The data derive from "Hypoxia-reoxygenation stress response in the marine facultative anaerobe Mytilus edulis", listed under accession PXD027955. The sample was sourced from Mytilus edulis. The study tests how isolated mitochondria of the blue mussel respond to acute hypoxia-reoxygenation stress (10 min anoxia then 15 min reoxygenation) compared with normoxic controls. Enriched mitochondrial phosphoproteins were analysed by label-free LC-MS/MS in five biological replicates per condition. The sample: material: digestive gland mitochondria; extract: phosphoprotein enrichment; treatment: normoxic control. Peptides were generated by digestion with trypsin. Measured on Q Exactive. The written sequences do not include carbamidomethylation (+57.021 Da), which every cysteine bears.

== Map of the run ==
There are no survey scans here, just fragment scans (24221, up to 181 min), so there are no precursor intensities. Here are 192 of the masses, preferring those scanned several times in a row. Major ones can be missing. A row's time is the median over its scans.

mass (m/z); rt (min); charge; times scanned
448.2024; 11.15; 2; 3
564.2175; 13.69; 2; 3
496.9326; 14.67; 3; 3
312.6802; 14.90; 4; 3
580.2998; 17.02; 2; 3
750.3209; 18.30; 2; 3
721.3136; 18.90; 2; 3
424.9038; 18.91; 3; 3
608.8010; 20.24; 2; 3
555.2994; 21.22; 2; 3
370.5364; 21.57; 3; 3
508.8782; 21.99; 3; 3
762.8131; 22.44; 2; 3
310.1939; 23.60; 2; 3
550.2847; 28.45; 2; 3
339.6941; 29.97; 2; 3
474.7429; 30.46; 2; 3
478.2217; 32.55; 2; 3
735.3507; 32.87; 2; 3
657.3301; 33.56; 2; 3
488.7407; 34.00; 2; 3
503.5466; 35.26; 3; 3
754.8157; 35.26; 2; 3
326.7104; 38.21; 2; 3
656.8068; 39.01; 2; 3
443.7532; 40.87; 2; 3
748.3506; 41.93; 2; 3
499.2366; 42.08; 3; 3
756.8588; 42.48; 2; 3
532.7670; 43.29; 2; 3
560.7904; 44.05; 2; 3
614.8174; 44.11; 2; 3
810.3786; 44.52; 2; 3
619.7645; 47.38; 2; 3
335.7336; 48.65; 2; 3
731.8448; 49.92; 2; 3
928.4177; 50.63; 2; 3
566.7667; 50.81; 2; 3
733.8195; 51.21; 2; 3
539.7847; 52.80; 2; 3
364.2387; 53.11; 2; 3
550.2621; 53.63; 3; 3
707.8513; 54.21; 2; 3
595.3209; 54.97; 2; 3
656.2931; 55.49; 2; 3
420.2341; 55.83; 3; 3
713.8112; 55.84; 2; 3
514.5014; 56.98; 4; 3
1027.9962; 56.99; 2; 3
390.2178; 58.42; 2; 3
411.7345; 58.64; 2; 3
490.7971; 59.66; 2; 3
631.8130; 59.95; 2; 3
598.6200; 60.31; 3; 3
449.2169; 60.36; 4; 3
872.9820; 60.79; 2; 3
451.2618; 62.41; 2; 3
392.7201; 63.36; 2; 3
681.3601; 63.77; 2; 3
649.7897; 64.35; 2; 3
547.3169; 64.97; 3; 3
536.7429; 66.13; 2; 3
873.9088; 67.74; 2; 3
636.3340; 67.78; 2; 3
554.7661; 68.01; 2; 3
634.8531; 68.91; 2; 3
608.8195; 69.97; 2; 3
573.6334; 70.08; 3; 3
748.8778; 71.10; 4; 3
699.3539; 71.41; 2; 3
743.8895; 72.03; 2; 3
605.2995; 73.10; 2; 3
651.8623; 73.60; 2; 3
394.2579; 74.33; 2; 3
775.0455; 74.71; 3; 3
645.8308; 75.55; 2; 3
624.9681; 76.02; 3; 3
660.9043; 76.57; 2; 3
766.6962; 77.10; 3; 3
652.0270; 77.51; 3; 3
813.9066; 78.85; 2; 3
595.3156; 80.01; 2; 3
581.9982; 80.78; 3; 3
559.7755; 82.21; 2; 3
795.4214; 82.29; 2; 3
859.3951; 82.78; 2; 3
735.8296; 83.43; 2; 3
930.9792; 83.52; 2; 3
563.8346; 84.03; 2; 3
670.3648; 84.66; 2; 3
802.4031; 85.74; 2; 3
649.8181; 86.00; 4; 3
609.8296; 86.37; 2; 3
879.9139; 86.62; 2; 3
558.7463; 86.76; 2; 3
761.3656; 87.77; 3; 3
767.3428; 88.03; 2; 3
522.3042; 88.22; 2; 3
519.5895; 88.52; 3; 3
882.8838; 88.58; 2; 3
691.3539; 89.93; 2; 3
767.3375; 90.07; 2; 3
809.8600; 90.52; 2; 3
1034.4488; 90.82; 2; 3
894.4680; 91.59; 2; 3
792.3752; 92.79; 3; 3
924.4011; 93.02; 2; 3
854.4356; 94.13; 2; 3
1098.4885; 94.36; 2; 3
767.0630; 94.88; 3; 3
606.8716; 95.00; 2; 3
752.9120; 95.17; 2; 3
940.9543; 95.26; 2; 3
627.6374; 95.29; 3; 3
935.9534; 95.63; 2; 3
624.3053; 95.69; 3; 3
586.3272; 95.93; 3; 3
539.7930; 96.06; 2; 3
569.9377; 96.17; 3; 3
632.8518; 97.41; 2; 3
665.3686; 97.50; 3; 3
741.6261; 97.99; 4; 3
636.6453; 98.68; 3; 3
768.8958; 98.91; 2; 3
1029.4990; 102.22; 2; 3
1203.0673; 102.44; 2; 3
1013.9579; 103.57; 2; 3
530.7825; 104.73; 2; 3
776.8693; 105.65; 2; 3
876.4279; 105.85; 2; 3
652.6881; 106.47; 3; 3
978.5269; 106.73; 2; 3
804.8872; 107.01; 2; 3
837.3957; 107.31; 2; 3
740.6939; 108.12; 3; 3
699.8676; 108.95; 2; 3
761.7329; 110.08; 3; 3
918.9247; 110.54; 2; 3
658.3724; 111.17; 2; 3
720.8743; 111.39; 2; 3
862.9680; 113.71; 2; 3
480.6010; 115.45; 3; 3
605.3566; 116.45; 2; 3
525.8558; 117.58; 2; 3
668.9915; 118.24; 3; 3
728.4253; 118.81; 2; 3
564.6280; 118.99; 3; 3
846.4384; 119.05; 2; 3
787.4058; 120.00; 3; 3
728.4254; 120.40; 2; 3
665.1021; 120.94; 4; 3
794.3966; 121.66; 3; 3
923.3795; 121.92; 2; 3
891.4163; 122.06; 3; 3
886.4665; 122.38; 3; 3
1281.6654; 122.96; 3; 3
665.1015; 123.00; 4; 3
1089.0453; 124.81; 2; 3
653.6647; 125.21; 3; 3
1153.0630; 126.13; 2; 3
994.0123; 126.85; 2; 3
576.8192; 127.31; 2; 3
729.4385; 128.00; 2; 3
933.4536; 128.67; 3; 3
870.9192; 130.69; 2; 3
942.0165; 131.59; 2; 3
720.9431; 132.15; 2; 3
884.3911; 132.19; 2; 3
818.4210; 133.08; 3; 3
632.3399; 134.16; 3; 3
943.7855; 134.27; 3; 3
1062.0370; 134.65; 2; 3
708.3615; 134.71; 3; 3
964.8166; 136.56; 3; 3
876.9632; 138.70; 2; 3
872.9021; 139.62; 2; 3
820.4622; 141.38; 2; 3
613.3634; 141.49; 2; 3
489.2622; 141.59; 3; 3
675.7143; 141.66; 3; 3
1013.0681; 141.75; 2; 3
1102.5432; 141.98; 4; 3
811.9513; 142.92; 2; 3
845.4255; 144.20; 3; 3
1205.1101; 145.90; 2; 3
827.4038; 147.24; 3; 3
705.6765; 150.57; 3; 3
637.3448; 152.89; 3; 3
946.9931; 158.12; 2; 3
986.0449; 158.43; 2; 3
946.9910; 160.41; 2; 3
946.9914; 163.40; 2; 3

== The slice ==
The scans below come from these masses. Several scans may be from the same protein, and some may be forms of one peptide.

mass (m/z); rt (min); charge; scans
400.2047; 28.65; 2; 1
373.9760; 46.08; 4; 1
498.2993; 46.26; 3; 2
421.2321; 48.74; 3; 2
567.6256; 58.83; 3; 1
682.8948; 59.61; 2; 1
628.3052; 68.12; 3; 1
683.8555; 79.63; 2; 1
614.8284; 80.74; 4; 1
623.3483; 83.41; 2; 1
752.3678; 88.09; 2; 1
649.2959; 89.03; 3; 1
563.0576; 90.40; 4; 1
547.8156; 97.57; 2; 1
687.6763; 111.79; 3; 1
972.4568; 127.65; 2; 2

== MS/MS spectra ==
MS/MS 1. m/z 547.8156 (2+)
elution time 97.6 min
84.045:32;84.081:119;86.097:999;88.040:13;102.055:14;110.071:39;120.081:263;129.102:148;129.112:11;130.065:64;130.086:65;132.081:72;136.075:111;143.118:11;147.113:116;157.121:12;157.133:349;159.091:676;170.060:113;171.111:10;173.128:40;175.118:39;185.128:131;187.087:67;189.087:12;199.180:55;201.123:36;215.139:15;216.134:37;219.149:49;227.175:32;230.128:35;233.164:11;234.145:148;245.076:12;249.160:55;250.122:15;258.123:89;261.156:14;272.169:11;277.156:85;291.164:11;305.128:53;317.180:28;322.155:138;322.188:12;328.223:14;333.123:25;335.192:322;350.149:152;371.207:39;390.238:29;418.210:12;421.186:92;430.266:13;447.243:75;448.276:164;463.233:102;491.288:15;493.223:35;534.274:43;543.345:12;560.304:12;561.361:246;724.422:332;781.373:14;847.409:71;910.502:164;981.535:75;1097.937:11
Peak assignments:
- imm K-NH3, 84.081
- imm L/I, 86.097
- y1-H2O, 129.102
- y1-NH3, 130.086
- imm Y, 136.075
- y1, 147.113
- a2, 157.133
- imm W, 159.091
- b2, 185.128
- int TS, 189.087
- int LI-CO, 199.180
- int IT, 215.139
- y2-H2O, 216.134
- int LI, 227.175
- int AW-CO, 230.128
- y2, 234.145
- int YL-CO, 249.160
- int AW, 258.123
- int YL, 277.156
- y3-H2O, 317.180
- int WY-CO, 322.155
- int LIT, 328.223
- y3, 335.192
- int WY, 350.149
- b3, 371.207
- int YLI, 390.238
- int AWY, 421.186
- y4-H2O, 430.266
- y7-NH3^2, 447.243
- y4, 448.276
- int WYL, 463.233
- int YLIT, 491.288
- b4, 534.274
- y5-H2O, 543.345
- y5, 561.361
- y6, 724.422
- y7, 910.502
- y8, 981.535
Candidates:
#1 LAWYLITSK (99%)
From: TraB domain-containing protein (MEDL_27325, A0A8S3RWN0)

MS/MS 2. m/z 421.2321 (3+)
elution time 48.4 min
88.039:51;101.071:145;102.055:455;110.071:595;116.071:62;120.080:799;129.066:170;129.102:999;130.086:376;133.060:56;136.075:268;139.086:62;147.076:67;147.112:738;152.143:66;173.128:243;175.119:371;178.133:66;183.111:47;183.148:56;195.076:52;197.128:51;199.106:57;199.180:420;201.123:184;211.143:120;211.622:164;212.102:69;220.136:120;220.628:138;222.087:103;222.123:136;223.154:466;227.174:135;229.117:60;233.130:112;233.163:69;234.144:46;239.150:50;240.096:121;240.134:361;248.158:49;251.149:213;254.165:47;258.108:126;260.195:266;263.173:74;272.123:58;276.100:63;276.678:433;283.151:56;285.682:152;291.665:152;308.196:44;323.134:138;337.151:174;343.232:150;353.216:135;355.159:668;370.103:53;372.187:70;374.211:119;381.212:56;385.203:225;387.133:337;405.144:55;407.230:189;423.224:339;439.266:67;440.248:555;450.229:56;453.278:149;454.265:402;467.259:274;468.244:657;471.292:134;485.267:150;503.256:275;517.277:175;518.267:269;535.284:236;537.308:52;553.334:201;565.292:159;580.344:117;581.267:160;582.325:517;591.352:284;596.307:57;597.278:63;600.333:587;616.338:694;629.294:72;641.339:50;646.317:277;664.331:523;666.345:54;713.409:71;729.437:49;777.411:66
Peak assignments:
- imm D, 88.039
- a1, 101.071
- imm E, 102.055
- b2-H2O^2, 120.080
- y1-H2O, 129.102
- y1-NH3, 130.086
- y1, 147.112
- b2-H2O, 239.150
- b2-NH3, 240.134
- y2, 260.195
- y3-CH4SO, 343.232
- b3-NH3, 355.159
- b3, 372.187
- int EQM(ox)-H2O, 387.133
- int EQM(ox), 405.144
- y3, 407.230
- b4-H2O, 467.259
- b4-NH3, 468.244
- y4-CH4SO, 471.292
- b4, 485.267
- y8^2, 503.256
- y4-H2O, 517.277
- y4-NH3, 518.267
- y4, 535.284
- b5-H2O, 580.344
- y5-CH4SO, 600.333
- y5-H2O, 646.317
- y5, 664.331
- y6, 777.411
Candidates:
#1 QKDLLEQM(ox)LK (99%)
From: TraB domain-containing protein (MEDL_27325, A0A8S3RWN0)

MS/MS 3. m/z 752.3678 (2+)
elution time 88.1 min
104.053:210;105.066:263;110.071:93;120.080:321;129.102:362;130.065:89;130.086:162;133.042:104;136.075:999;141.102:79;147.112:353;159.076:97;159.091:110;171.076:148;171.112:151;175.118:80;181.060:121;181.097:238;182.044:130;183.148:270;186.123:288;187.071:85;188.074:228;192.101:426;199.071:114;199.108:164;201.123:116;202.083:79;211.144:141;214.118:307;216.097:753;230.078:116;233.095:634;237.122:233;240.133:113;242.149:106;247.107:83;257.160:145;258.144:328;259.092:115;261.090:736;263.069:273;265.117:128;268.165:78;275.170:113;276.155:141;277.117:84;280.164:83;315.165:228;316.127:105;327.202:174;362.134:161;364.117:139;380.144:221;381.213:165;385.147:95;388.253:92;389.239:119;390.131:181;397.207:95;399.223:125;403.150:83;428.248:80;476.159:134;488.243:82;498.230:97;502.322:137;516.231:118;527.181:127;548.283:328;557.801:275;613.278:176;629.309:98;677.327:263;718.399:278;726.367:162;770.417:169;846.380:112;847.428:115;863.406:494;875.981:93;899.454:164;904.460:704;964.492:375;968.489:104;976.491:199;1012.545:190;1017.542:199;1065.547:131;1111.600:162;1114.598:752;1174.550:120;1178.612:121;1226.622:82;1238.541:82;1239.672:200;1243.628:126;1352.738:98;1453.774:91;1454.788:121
Peak assignments:
- imm M, 104.053
- y1-H2O, 129.102
- y1-NH3, 130.086
- y1, 147.112
- a2, 233.095
- y2-H2O, 258.144
- b2, 261.090
- int PLG, 268.165
- y2, 276.155
- a3, 362.134
- y3, 389.239
- b3, 390.131
- int EPLG, 397.207
- y4, 502.322
- y10^2, 557.801
- int PLGETD, 613.278
- y6, 718.399
- y8, 904.460
- y9, 1017.542
- y10, 1114.598
- y11-NH3, 1226.622
- y11, 1243.628
Candidates:
#1 MEEPLGETDLIEK (99%)
From: Glycine cleavage system P protein (MEDL_18607, A0A8S3R8L1)

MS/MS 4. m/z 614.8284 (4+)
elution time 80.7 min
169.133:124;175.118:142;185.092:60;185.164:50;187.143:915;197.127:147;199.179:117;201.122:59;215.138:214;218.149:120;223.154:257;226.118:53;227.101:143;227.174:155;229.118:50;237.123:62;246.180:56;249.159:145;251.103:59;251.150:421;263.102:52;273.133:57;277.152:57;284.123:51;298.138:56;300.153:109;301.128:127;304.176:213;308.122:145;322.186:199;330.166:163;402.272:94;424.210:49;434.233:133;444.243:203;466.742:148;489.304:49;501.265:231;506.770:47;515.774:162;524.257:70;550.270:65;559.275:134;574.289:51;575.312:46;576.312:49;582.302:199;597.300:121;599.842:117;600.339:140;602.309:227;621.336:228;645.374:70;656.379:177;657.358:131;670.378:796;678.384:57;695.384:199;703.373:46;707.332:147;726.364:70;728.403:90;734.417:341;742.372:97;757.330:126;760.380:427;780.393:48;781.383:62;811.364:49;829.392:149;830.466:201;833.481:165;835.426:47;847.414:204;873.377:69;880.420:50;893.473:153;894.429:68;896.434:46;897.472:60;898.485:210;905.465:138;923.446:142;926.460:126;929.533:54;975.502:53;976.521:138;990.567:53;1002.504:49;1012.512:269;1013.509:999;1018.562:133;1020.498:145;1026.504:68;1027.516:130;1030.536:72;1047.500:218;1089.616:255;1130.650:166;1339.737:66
Peak assignments:
- y2-NH3, 201.122
- y2, 218.149
- a2, 223.154
- b2, 251.150
- int GPE, 284.123
- int PEA, 298.138
- b3-H2O, 304.176
- b3, 322.186
- y3-NH3, 330.166
- y4, 444.243
- y5, 501.265
- b9-H2O^2, 506.770
- b9^2, 515.774
- y11-H2O^2, 550.270
- y11^2, 559.275
- b5, 582.302
- y6, 602.309
- int PTHPVI, 645.374
- b12^2, 670.378
- b6, 695.384
- y8-H2O, 742.372
- y8, 760.380
- b8, 893.473
- y9, 923.446
- y10, 1020.498
- b9, 1030.536
- b12, 1339.737
Candidates:
#1 HLAPYLPTHPVIPPYGTTGPEAK (99%)
From: Glycine cleavage system P protein (MEDL_18607, A0A8S3R8L1)
Further peaks fit a co-eluting peptide: ADLVNNLGTIAK, 2+, precursor 614.85. Ions: b3 300.153, y5 489.304, y8 830.466, y9 929.533

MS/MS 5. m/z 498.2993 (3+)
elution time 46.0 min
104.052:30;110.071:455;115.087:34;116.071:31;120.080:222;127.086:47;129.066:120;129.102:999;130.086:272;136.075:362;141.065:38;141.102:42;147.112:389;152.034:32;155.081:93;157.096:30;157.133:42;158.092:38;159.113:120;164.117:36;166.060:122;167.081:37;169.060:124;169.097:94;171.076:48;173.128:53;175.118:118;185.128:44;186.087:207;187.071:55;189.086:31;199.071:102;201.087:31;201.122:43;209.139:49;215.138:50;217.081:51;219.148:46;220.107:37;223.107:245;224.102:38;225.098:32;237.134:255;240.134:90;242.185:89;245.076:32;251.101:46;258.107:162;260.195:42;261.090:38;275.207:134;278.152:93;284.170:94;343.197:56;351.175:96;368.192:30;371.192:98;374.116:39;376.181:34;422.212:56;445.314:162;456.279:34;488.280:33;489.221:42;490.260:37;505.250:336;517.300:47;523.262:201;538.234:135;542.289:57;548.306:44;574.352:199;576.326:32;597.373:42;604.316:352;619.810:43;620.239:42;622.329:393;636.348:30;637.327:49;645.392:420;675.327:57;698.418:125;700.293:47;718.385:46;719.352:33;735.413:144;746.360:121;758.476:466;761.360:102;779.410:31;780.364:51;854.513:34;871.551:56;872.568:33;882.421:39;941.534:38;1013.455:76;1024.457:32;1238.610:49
Peak assignments:
- imm H, 110.071
- y1-H2O, 129.102
- y1-NH3, 130.086
- y1, 147.112
- int LA-CO, 157.133
- int NA-CO, 158.092
- int EG-H2O, 169.060
- int TV-CO, 173.128
- int LA, 185.128
- int NA, 186.087
- int EG, 187.071
- int AE, 201.087
- int TV, 201.122
- a2, 209.139
- b2, 237.134
- int LK, 242.185
- int AEG, 258.107
- y2, 275.207
- b3, 351.175
- int LAEG, 371.192
- b4, 422.212
- y4, 445.314
- b5-H2O, 505.250
- b5, 523.262
- y5, 574.352
- b6-H2O, 604.316
- b6, 622.329
- y6, 645.392
- b7-NH3, 718.385
- b7, 735.413
- y7, 758.476
- y8, 871.551
Candidates:
#1 VHNATVILAEGLKK (99%)
From: Glycine cleavage system P protein (MEDL_18607, A0A8S3R8L1)

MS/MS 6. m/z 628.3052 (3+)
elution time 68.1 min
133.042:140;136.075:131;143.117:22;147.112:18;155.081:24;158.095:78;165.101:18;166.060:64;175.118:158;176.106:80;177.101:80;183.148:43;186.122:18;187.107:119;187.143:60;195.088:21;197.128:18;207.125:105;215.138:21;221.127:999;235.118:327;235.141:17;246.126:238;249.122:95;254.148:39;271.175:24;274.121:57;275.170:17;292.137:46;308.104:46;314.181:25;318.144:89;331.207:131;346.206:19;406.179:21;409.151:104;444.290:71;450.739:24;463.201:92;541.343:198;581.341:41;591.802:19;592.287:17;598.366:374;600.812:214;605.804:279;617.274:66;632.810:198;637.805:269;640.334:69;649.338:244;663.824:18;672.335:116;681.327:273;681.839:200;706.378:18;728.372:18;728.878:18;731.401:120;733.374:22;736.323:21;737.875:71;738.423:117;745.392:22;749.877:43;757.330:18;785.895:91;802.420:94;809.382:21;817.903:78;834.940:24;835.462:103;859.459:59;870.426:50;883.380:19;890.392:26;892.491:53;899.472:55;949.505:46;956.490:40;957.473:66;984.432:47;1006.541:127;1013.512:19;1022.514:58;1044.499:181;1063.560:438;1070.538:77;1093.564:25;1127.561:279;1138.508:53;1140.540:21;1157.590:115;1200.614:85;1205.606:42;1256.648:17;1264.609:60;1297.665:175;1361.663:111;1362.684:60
Peak assignments:
- imm C(cam), 133.042
- y1-NH3, 158.095
- y1, 175.118
- a2, 221.127
- b2, 249.122
- y5^2, 271.175
- int PHG, 292.137
- y3-NH3, 314.181
- y3, 331.207
- int PHGGG, 406.179
- b3, 409.151
- y4, 444.290
- int PHGGGG, 463.201
- y5, 541.343
- y6-NH3, 581.341
- y6, 598.366
- y14-CH4SO^2, 600.812
- y14^2, 632.810
- y15-CH4SO^2, 649.338
- y15^2, 681.327
- y7-NH3, 728.372
- y16^2, 737.875
- y8-CH4SO, 738.423
- y7, 745.392
- y17-CH4SO^2, 785.895
- y8, 802.420
- y17-NH3^2, 809.382
- y17^2, 817.903
- y10-CH4SO, 892.491
- y9, 899.472
- y10, 956.490
- b10, 984.432
- y12-CH4SO, 1006.541
- y11, 1013.512
- y13-CH4SO, 1063.560
- y12, 1070.538
- y13, 1127.561
- b12, 1138.508
- y14-CH4SO, 1200.614
- y14, 1264.609
- y15-CH4SO, 1297.665
- y15, 1361.663
Candidates:
#1 TFCIPHGGGGPGM(ox)GPIGVR (99%)
From: Glycine cleavage system P protein (MEDL_18607, A0A8S3R8L1)

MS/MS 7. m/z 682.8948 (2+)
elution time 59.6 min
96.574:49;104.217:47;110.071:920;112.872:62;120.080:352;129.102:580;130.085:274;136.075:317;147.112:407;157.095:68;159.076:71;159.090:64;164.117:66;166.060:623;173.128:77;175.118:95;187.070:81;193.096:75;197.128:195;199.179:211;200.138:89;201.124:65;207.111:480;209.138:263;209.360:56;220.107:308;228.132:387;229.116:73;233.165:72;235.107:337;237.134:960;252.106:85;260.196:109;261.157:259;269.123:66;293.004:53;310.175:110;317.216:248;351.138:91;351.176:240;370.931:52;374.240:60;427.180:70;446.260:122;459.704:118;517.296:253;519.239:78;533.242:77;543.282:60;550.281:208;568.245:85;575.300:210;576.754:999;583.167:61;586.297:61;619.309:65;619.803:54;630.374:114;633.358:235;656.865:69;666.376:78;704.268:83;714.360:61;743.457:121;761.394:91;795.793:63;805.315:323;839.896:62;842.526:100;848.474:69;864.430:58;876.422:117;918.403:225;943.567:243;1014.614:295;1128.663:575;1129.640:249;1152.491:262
Relative to scan 5, this peptide measures about 128.10 Da lighter. Recurring here: that scan's b2, b3 and y1. Shifted by that mass: scan 5's y4 to 317.216 (y3 here), y5 to 446.260 (y4 here), y6 to 517.296 (y5 here), y7 to 630.374 (y6 here), y8 to 743.457 (y7 here).
Peak assignments:
- imm H, 110.071
- y1-H2O, 129.102
- y1-NH3, 130.085
- y1, 147.112
- a2, 209.138
- b2, 237.134
- y2, 260.196
- y3, 317.216
- b3, 351.176
- y4, 446.260
- y5, 517.296
- y6, 630.374
- y12^2, 633.358
- y7, 743.457
- y8, 842.526
- y9, 943.567
- y10, 1014.614
- y11, 1128.663
Candidates:
#1 VHNATVILAEGLK (99%)
From: Glycine cleavage system P protein (MEDL_18607, A0A8S3R8L1)

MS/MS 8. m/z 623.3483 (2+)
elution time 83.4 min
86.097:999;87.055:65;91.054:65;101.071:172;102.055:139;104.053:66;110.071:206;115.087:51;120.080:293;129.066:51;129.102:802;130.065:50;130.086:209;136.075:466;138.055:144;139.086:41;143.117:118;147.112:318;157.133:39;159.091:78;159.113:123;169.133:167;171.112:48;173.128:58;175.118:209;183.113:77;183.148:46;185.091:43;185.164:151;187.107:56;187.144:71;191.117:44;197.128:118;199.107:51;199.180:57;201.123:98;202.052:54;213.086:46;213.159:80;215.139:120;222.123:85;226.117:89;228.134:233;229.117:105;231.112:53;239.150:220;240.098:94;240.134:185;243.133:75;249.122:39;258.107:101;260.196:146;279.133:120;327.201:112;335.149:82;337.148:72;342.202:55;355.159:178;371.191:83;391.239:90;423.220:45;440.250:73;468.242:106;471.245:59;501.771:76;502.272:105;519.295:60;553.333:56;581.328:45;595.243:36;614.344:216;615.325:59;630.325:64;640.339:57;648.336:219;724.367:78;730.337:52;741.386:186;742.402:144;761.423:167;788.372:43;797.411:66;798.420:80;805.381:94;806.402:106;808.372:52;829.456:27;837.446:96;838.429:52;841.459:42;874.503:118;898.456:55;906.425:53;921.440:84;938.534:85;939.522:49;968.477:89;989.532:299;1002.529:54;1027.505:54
Relative to scan 2, this peptide measures about 15.99 Da lighter. Shared peaks include that scan's y1 and y2. Moved by the same mass: scan 2's y3 to 391.239, y4 to 519.295, y5 to 648.336, y6 to 761.423.
Peak assignments:
- imm L/I, 86.097
- a1, 101.071
- imm E, 102.055
- imm M, 104.053
- y1-H2O, 129.102
- y1-NH3, 130.086
- y1, 147.112
- b2-H2O, 239.150
- b2-NH3, 240.134
- y2, 260.196
- int DLL, 342.202
- b3-NH3, 355.159
- int LEQ, 371.191
- y3, 391.239
- b4-NH3, 468.242
- int DLLE, 471.245
- y4-NH3, 502.272
- y4, 519.295
- b5-NH3, 581.328
- p-H2O^2, 614.344
- y5-H2O, 630.325
- y5, 648.336
- y6, 761.423
- b7-H2O, 837.446
- b7-NH3, 838.429
- y7, 874.503
- b8-H2O, 968.477
- y8, 989.532
Candidates:
#1 QKDLLEQMLK (99%)
From: TraB domain-containing protein (MEDL_27325, A0A8S3RWN0)

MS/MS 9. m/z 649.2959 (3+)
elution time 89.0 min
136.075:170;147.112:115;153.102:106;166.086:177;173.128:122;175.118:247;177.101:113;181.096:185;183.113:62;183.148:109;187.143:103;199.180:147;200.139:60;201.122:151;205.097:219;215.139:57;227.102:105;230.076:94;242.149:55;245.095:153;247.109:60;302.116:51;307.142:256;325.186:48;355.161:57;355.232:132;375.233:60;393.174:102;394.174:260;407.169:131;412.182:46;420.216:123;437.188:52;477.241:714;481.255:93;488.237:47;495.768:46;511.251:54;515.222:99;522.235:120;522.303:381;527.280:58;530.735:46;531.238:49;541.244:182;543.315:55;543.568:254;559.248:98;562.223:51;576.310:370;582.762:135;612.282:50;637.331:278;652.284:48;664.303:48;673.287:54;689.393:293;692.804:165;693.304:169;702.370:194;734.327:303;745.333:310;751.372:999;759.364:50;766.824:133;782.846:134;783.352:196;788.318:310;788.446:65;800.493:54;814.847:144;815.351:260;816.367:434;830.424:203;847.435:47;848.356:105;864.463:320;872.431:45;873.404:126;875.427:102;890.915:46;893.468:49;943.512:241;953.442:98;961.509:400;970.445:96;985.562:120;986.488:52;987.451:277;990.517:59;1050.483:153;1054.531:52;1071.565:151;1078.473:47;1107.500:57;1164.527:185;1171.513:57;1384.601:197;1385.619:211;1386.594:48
Peak assignments:
- imm Y, 136.075
- y1, 147.112
- a2, 177.101
- b2, 205.097
- int PM(ox)G, 302.116
- y2, 307.142
- y3, 394.174
- y4, 541.244
- y15^3, 543.568
- y11^2, 582.762
- y12^2, 664.303
- y13^2, 692.804
- y13^2+i, 693.304
- y6, 745.333
- y15-CH4SO^2, 782.846
- y15-CH4SO^2+i, 783.352
- y15^2, 814.847
- y15^2+i, 815.351
- y7, 816.367
- y17-H2O^2, 890.915
- y8, 953.442
- y9, 1050.483
- y10, 1107.500
- y11, 1164.527
- y13, 1384.601
Candidates:
#1 FGIPM(ox)GYGGPHAGFFSCK (99%)
From: Glycine cleavage system P protein (MEDL_18607, A0A8S3R8L1)

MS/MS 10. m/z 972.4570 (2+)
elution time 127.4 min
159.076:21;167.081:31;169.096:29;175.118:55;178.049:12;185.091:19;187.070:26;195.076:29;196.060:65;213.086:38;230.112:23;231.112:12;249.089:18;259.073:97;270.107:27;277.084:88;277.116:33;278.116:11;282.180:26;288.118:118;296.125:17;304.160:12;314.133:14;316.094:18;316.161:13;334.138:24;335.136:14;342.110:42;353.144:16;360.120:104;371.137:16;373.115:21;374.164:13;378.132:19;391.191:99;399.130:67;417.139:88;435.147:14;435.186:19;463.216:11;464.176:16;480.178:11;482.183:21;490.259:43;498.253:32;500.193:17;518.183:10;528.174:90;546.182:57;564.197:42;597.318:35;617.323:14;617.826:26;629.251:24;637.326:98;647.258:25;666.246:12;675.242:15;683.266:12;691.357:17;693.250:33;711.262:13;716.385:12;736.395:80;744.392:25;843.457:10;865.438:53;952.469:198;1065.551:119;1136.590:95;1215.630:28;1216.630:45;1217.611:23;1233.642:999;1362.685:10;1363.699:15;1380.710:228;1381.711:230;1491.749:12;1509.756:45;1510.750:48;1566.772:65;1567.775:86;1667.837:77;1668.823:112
Peak assignments:
- int TG, 159.076
- int PA, 169.096
- y1, 175.118
- int GE, 187.070
- b2-CH4SO, 213.086
- a2, 249.089
- b2-H2O, 259.073
- int TGE-H2O, 270.107
- b2, 277.084
- int EF, 277.116
- int PAL, 282.180
- int TGE, 288.118
- y2, 304.160
- b3-CH4SO, 314.133
- int FPA, 316.161
- int GEF, 334.138
- b3-H2O, 360.120
- y3-NH3, 374.164
- b3, 378.132
- y3, 391.191
- b4-H2O, 417.139
- int TGEF, 435.186
- int SEVF, 463.216
- y4, 490.259
- int PALSE, 498.253
- b5-CH4SO, 500.193
- b5-H2O, 546.182
- b5, 564.197
- int PALSEV, 597.318
- y11^2, 617.323
- y5, 637.326
- a6, 683.266
- b6-H2O, 693.250
- b6, 711.262
- y6, 736.395
- y7, 865.438
- y8, 952.469
- y9, 1065.551
- y10, 1136.590
- y11-H2O, 1215.630
- y11, 1233.642
- y12, 1380.710
- y12+i, 1381.711
- y13-H2O, 1491.749
- y13, 1509.756
- y13+i, 1510.750
- y14, 1566.772
- y14+i, 1567.775
Candidates:
#1 EM(ox)TGEFPALSEVFVSER (99%)
From: TraB domain-containing protein (MEDL_27325, A0A8S3RWN0)

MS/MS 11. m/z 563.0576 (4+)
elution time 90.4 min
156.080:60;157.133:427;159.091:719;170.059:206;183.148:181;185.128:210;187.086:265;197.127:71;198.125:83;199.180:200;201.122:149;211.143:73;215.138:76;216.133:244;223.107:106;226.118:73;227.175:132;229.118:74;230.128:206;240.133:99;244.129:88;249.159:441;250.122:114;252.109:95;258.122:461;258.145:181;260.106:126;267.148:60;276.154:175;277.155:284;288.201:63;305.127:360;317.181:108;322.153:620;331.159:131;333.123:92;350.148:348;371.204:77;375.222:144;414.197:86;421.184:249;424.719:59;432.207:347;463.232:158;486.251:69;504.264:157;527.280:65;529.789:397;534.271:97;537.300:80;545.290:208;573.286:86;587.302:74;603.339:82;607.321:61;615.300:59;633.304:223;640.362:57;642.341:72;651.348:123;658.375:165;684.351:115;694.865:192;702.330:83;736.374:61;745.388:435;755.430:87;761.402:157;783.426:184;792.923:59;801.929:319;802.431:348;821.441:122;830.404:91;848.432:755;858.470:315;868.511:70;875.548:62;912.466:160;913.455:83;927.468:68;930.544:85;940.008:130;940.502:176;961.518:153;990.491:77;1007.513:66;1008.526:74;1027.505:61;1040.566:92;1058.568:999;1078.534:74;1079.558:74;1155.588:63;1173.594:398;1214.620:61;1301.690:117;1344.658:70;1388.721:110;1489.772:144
Relative to scan 1, this peptide measures about 1154.58 Da heavier. The peaks in common include scan 1's b2, b3 and b4. Shifted by that mass: that scan's y1 to 1301.690 (y11 here), y2 to 1388.721 (y12 here), y3 to 1489.772 (y13 here).
Peak assignments:
- a2, 157.133
- imm W, 159.091
- int PI-CO, 183.148
- b2, 185.128
- int IT-H2O, 197.127
- int SK-H2O, 198.125
- int LI-CO, 199.180
- int IS, 201.122
- int PI, 211.143
- int IT, 215.138
- int SK, 216.133
- int LI, 227.175
- int EV, 229.118
- int AW-CO, 230.128
- int KD, 244.129
- int YL-CO, 249.159
- int AW, 258.122
- y2-H2O, 258.145
- y2, 276.154
- int YL, 277.155
- int TSK, 317.181
- int WY-CO, 322.153
- int SKD, 331.159
- int WY, 350.148
- b3, 371.204
- y3, 375.222
- int AWY, 421.184
- y7^2, 424.719
- int TSKD, 432.207
- int WYL, 463.232
- y4-H2O, 486.251
- y4, 504.264
- y9^2, 529.789
- b4, 534.271
- y10^2, 587.302
- y5-H2O, 615.300
- y5, 633.304
- y11-H2O^2, 642.341
- y11^2, 651.348
- int PISKEE, 684.351
- y12^2, 694.865
- y13^2, 745.388
- y6, 761.402
- y14-H2O^2, 792.923
- y14^2, 801.929
- y14^2+i, 802.431
- y7, 848.432
- y15^2, 858.470
- y16^2, 940.008
- y16^2+i, 940.502
- y8, 961.518
- y9-H2O, 1040.566
- y9, 1058.568
- y10-H2O, 1155.588
- y10, 1173.594
- y11, 1301.690
- y12, 1388.721
- y13, 1489.772
Candidates:
#1 LAWYLITSKDPISKEEVEK (99%)
From: TraB domain-containing protein (MEDL_27325, A0A8S3RWN0)

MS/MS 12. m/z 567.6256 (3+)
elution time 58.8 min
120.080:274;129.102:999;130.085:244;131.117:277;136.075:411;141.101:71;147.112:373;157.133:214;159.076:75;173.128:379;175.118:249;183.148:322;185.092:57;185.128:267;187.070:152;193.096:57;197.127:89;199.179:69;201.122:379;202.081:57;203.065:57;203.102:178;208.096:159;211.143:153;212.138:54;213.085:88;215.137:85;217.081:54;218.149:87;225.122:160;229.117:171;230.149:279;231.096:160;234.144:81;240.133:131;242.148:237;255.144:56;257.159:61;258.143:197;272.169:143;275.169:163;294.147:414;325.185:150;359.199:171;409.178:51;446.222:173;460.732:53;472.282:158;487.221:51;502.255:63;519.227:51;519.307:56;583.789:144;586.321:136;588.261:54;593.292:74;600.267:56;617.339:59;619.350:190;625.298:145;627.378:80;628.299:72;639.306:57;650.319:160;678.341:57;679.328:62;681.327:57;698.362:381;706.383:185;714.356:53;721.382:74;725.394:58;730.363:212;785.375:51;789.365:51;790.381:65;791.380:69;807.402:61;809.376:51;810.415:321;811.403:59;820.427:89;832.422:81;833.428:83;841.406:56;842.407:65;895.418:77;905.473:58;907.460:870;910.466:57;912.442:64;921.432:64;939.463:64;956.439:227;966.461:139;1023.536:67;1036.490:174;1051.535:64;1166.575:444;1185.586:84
Peak assignments:
- y1-H2O, 129.102
- y1-NH3, 130.085
- y1, 147.112
- b2-NH3, 225.122
- y2-CH4SO, 230.149
- b2, 242.148
- y2, 294.147
- y3, 409.178
- y6-CH4SO, 586.321
- y5, 593.292
- y11^2, 625.298
- y6, 650.319
- y13-CH4SO^2, 698.362
- y13^2, 730.363
- y14-H2O^2, 785.375
- y8, 921.432
- y9, 1036.490
- b9, 1051.535
- y11-CH4SO, 1185.586
Candidates:
#1 IQPINVDRN(deam)GAIDM(ox)K (65%)
#2 IQPIN(deam)VDRNGAIDM(ox)K (25%)
The doubt is over which residue is modified.
From: Glycine cleavage system P protein (MEDL_18607, A0A8S3R8L1)

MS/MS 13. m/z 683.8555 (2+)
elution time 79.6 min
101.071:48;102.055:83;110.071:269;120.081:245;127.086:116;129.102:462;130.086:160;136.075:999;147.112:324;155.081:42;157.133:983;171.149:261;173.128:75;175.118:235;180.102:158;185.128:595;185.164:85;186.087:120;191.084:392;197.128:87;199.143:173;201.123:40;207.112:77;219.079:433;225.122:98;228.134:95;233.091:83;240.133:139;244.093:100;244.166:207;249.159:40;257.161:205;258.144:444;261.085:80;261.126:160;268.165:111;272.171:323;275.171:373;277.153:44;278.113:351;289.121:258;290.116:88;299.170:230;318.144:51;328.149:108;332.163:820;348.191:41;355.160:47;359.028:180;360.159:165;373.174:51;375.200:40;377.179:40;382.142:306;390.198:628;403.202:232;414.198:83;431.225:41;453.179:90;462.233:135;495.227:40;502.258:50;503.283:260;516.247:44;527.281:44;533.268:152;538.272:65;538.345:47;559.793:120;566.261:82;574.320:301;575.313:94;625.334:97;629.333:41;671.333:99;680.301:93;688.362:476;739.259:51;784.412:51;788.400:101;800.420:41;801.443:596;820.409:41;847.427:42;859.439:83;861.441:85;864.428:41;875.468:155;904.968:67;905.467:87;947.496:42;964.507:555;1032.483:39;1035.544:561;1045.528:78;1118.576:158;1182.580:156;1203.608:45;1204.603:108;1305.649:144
Peak assignments:
- imm Q, 101.071
- y1-H2O, 129.102
- y1-NH3, 130.086
- imm Y, 136.075
- y1, 147.112
- a2, 157.133
- b2, 185.128
- int NA, 186.087
- int M(ox)A-CO, 191.084
- int M(ox)A, 219.079
- int LN, 228.134
- int DQ, 244.093
- int YL-CO, 249.159
- y2-H2O, 257.161
- y2-NH3, 258.144
- int IM(ox), 261.126
- b3-CH4SO, 268.165
- y2, 275.171
- int YL, 277.153
- int LNA, 299.170
- b3, 332.163
- int AYL, 348.191
- y3-NH3, 373.174
- int M(ox)AY, 382.142
- y3, 390.198
- b4, 403.202
- int NAID, 414.198
- int AYLN, 462.233
- int IM(ox)AY, 495.227
- y4, 503.283
- a5, 538.272
- b5, 566.261
- y5, 574.320
- y6-NH3, 671.333
- y6, 688.362
- y7-NH3, 784.412
- y7, 801.443
- b8, 864.428
- y8, 964.507
- y9, 1035.544
- y10-CH4SO, 1118.576
- y10, 1182.580
Candidates:
#1 AIM(ox)AYLNAIDQK (99%)
From: Glycine cleavage system P protein (MEDL_18607, A0A8S3R8L1)

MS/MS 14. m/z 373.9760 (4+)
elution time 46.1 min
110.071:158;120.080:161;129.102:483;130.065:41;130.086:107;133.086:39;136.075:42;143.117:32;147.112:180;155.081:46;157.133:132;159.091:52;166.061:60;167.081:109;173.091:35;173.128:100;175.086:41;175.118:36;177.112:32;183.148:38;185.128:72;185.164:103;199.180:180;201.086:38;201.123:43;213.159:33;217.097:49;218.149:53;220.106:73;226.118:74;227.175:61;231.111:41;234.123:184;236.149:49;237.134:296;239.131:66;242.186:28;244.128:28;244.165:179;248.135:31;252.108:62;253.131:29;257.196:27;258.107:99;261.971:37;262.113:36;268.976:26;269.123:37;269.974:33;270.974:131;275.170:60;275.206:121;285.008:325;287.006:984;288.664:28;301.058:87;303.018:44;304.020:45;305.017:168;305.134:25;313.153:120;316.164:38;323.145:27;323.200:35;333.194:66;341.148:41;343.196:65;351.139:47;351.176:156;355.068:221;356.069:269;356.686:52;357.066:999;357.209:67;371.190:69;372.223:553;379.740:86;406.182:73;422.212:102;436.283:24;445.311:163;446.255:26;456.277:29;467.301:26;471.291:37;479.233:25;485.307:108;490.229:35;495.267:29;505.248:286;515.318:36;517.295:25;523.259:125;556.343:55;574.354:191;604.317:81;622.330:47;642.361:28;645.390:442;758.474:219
Same neutral mass as scan 5, in a different charge state and at about the same time. Recurring here: scan 5's b5, b6, y1, y2, y4, y5, y6 and y7.
Peak assignments:
- imm H, 110.071
- y1-H2O, 129.102
- y1-NH3, 130.086
- y1, 147.112
- b2, 237.134
- b5-H2O^2, 253.131
- y2-H2O, 257.196
- int AEG, 258.107
- y2, 275.206
- int HNA, 323.145
- y6^2, 323.200
- b3, 351.176
- int LAEG, 371.190
- y7^2, 379.740
- b4, 422.212
- y8^2, 436.283
- y4, 445.311
- a5, 495.267
- b5-H2O, 505.248
- b5, 523.259
- y5-H2O, 556.343
- y5, 574.354
- b6-H2O, 604.317
- b6, 622.330
- y6, 645.390
- y7, 758.474
Candidates:
#1 VHNATVILAEGLKK (99%)
From: Glycine cleavage system P protein (MEDL_18607, A0A8S3R8L1)

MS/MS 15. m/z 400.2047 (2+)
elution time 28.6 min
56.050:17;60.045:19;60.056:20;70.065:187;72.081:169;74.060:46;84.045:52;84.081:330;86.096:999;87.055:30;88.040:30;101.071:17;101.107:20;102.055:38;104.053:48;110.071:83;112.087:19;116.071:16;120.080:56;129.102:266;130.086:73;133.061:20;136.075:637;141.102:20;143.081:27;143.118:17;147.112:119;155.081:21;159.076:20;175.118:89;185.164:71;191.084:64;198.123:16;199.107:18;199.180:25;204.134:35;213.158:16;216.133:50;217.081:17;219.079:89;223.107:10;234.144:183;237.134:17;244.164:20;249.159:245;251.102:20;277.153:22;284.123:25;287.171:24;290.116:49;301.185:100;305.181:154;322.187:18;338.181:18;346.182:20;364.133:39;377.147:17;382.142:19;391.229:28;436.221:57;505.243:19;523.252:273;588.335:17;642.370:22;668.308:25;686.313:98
Peak assignments:
- imm S, 60.045
- imm K-NH3, 84.081
- imm L/I, 86.096
- imm K, 101.107
- imm M, 104.053
- y1-H2O, 129.102
- y1-NH3, 130.086
- imm Y, 136.075
- y1, 147.112
- int AS, 159.076
- int SM-CO, 191.084
- y2-H2O, 216.133
- int SM, 219.079
- int YS-CO, 223.107
- y2, 234.144
- a2, 249.159
- int YS, 251.102
- b2, 277.153
- y3-H2O, 287.171
- int SMA, 290.116
- y3, 305.181
- int YSM-H2O, 364.133
- int SMAS, 377.147
- int YSM, 382.142
- y4, 436.221
- y5-H2O, 505.243
- y5, 523.252
- y6-H2O, 668.308
- y6, 686.313
Candidates:
#1 LYSMASK (98%)
From: Glycine cleavage system P protein (MEDL_18607, A0A8S3R8L1)

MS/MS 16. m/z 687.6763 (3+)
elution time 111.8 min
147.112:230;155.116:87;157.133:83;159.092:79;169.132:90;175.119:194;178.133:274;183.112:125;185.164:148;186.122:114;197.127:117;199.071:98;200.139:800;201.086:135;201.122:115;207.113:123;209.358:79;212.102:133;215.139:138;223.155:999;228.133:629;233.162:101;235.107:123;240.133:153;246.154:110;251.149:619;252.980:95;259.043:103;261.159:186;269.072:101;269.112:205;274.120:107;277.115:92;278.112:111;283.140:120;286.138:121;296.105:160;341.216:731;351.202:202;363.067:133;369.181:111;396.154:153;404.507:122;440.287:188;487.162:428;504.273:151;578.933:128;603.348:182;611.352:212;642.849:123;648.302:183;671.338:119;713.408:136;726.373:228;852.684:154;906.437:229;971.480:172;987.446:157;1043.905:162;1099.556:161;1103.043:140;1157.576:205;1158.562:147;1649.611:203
Peak assignments:
- y1, 147.112
- int GPG, 212.102
- a2, 223.155
- b2, 251.149
- int GPGA, 283.140
- y3, 351.202
- y5, 611.352
- y11^2, 642.849
- b7, 648.302
- y6, 726.373
- y9, 1099.556
Candidates:
#1 HIGPGADEKGEMLDFLGFK (90%)
From: Glycine cleavage system P protein (MEDL_18607, A0A8S3R8L1)

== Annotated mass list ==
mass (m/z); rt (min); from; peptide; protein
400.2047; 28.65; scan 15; LYSMASK; Glycine cleavage system P protein (A0A8S3R8L1)
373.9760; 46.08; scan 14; VHNATVILAEGLKK; Glycine cleavage system P protein (A0A8S3R8L1)
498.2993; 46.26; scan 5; VHNATVILAEGLKK; Glycine cleavage system P protein (A0A8S3R8L1)
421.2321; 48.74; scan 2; QKDLLEQM(ox)LK; TraB domain-containing protein (A0A8S3RWN0)
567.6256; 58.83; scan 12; IQPINVDRN(deam)GAIDM(ox)K (site uncertain); Glycine cleavage system P protein (A0A8S3R8L1)
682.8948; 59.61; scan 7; VHNATVILAEGLK; Glycine cleavage system P protein (A0A8S3R8L1)
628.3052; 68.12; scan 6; TFCIPHGGGGPGM(ox)GPIGVR; Glycine cleavage system P protein (A0A8S3R8L1)
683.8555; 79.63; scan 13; AIM(ox)AYLNAIDQK; Glycine cleavage system P protein (A0A8S3R8L1)
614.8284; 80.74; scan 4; HLAPYLPTHPVIPPYGTTGPEAK; Glycine cleavage system P protein (A0A8S3R8L1)
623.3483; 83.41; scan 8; QKDLLEQMLK; TraB domain-containing protein (A0A8S3RWN0)
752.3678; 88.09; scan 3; MEEPLGETDLIEK; Glycine cleavage system P protein (A0A8S3R8L1)
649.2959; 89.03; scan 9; FGIPM(ox)GYGGPHAGFFSCK; Glycine cleavage system P protein (A0A8S3R8L1)
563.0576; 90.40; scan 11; LAWYLITSKDPISKEEVEK; TraB domain-containing protein (A0A8S3RWN0)
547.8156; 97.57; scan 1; LAWYLITSK; TraB domain-containing protein (A0A8S3RWN0)
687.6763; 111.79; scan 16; HIGPGADEKGEMLDFLGFK; Glycine cleavage system P protein (A0A8S3R8L1)
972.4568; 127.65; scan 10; EM(ox)TGEFPALSEVFVSER; TraB domain-containing protein (A0A8S3RWN0)

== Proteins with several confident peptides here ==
- Scans 1, 2, 8, 10 and 11: 4 peptides of TraB domain-containing protein (MEDL_27325, A0A8S3RWN0). These scans cover residues 215-233 and 236-262 of its 363 residues.
- Scans 3, 4, 5, 6, 7, 9, 12, 13, 14, 15 and 16: 10 peptides of Glycine cleavage system P protein (MEDL_18607, A0A8S3R8L1). These scans cover residues 49-67, 89-108, 302-319, 393-406, 611-622, 648-662, 738-756 and 758-780 of its 973 residues.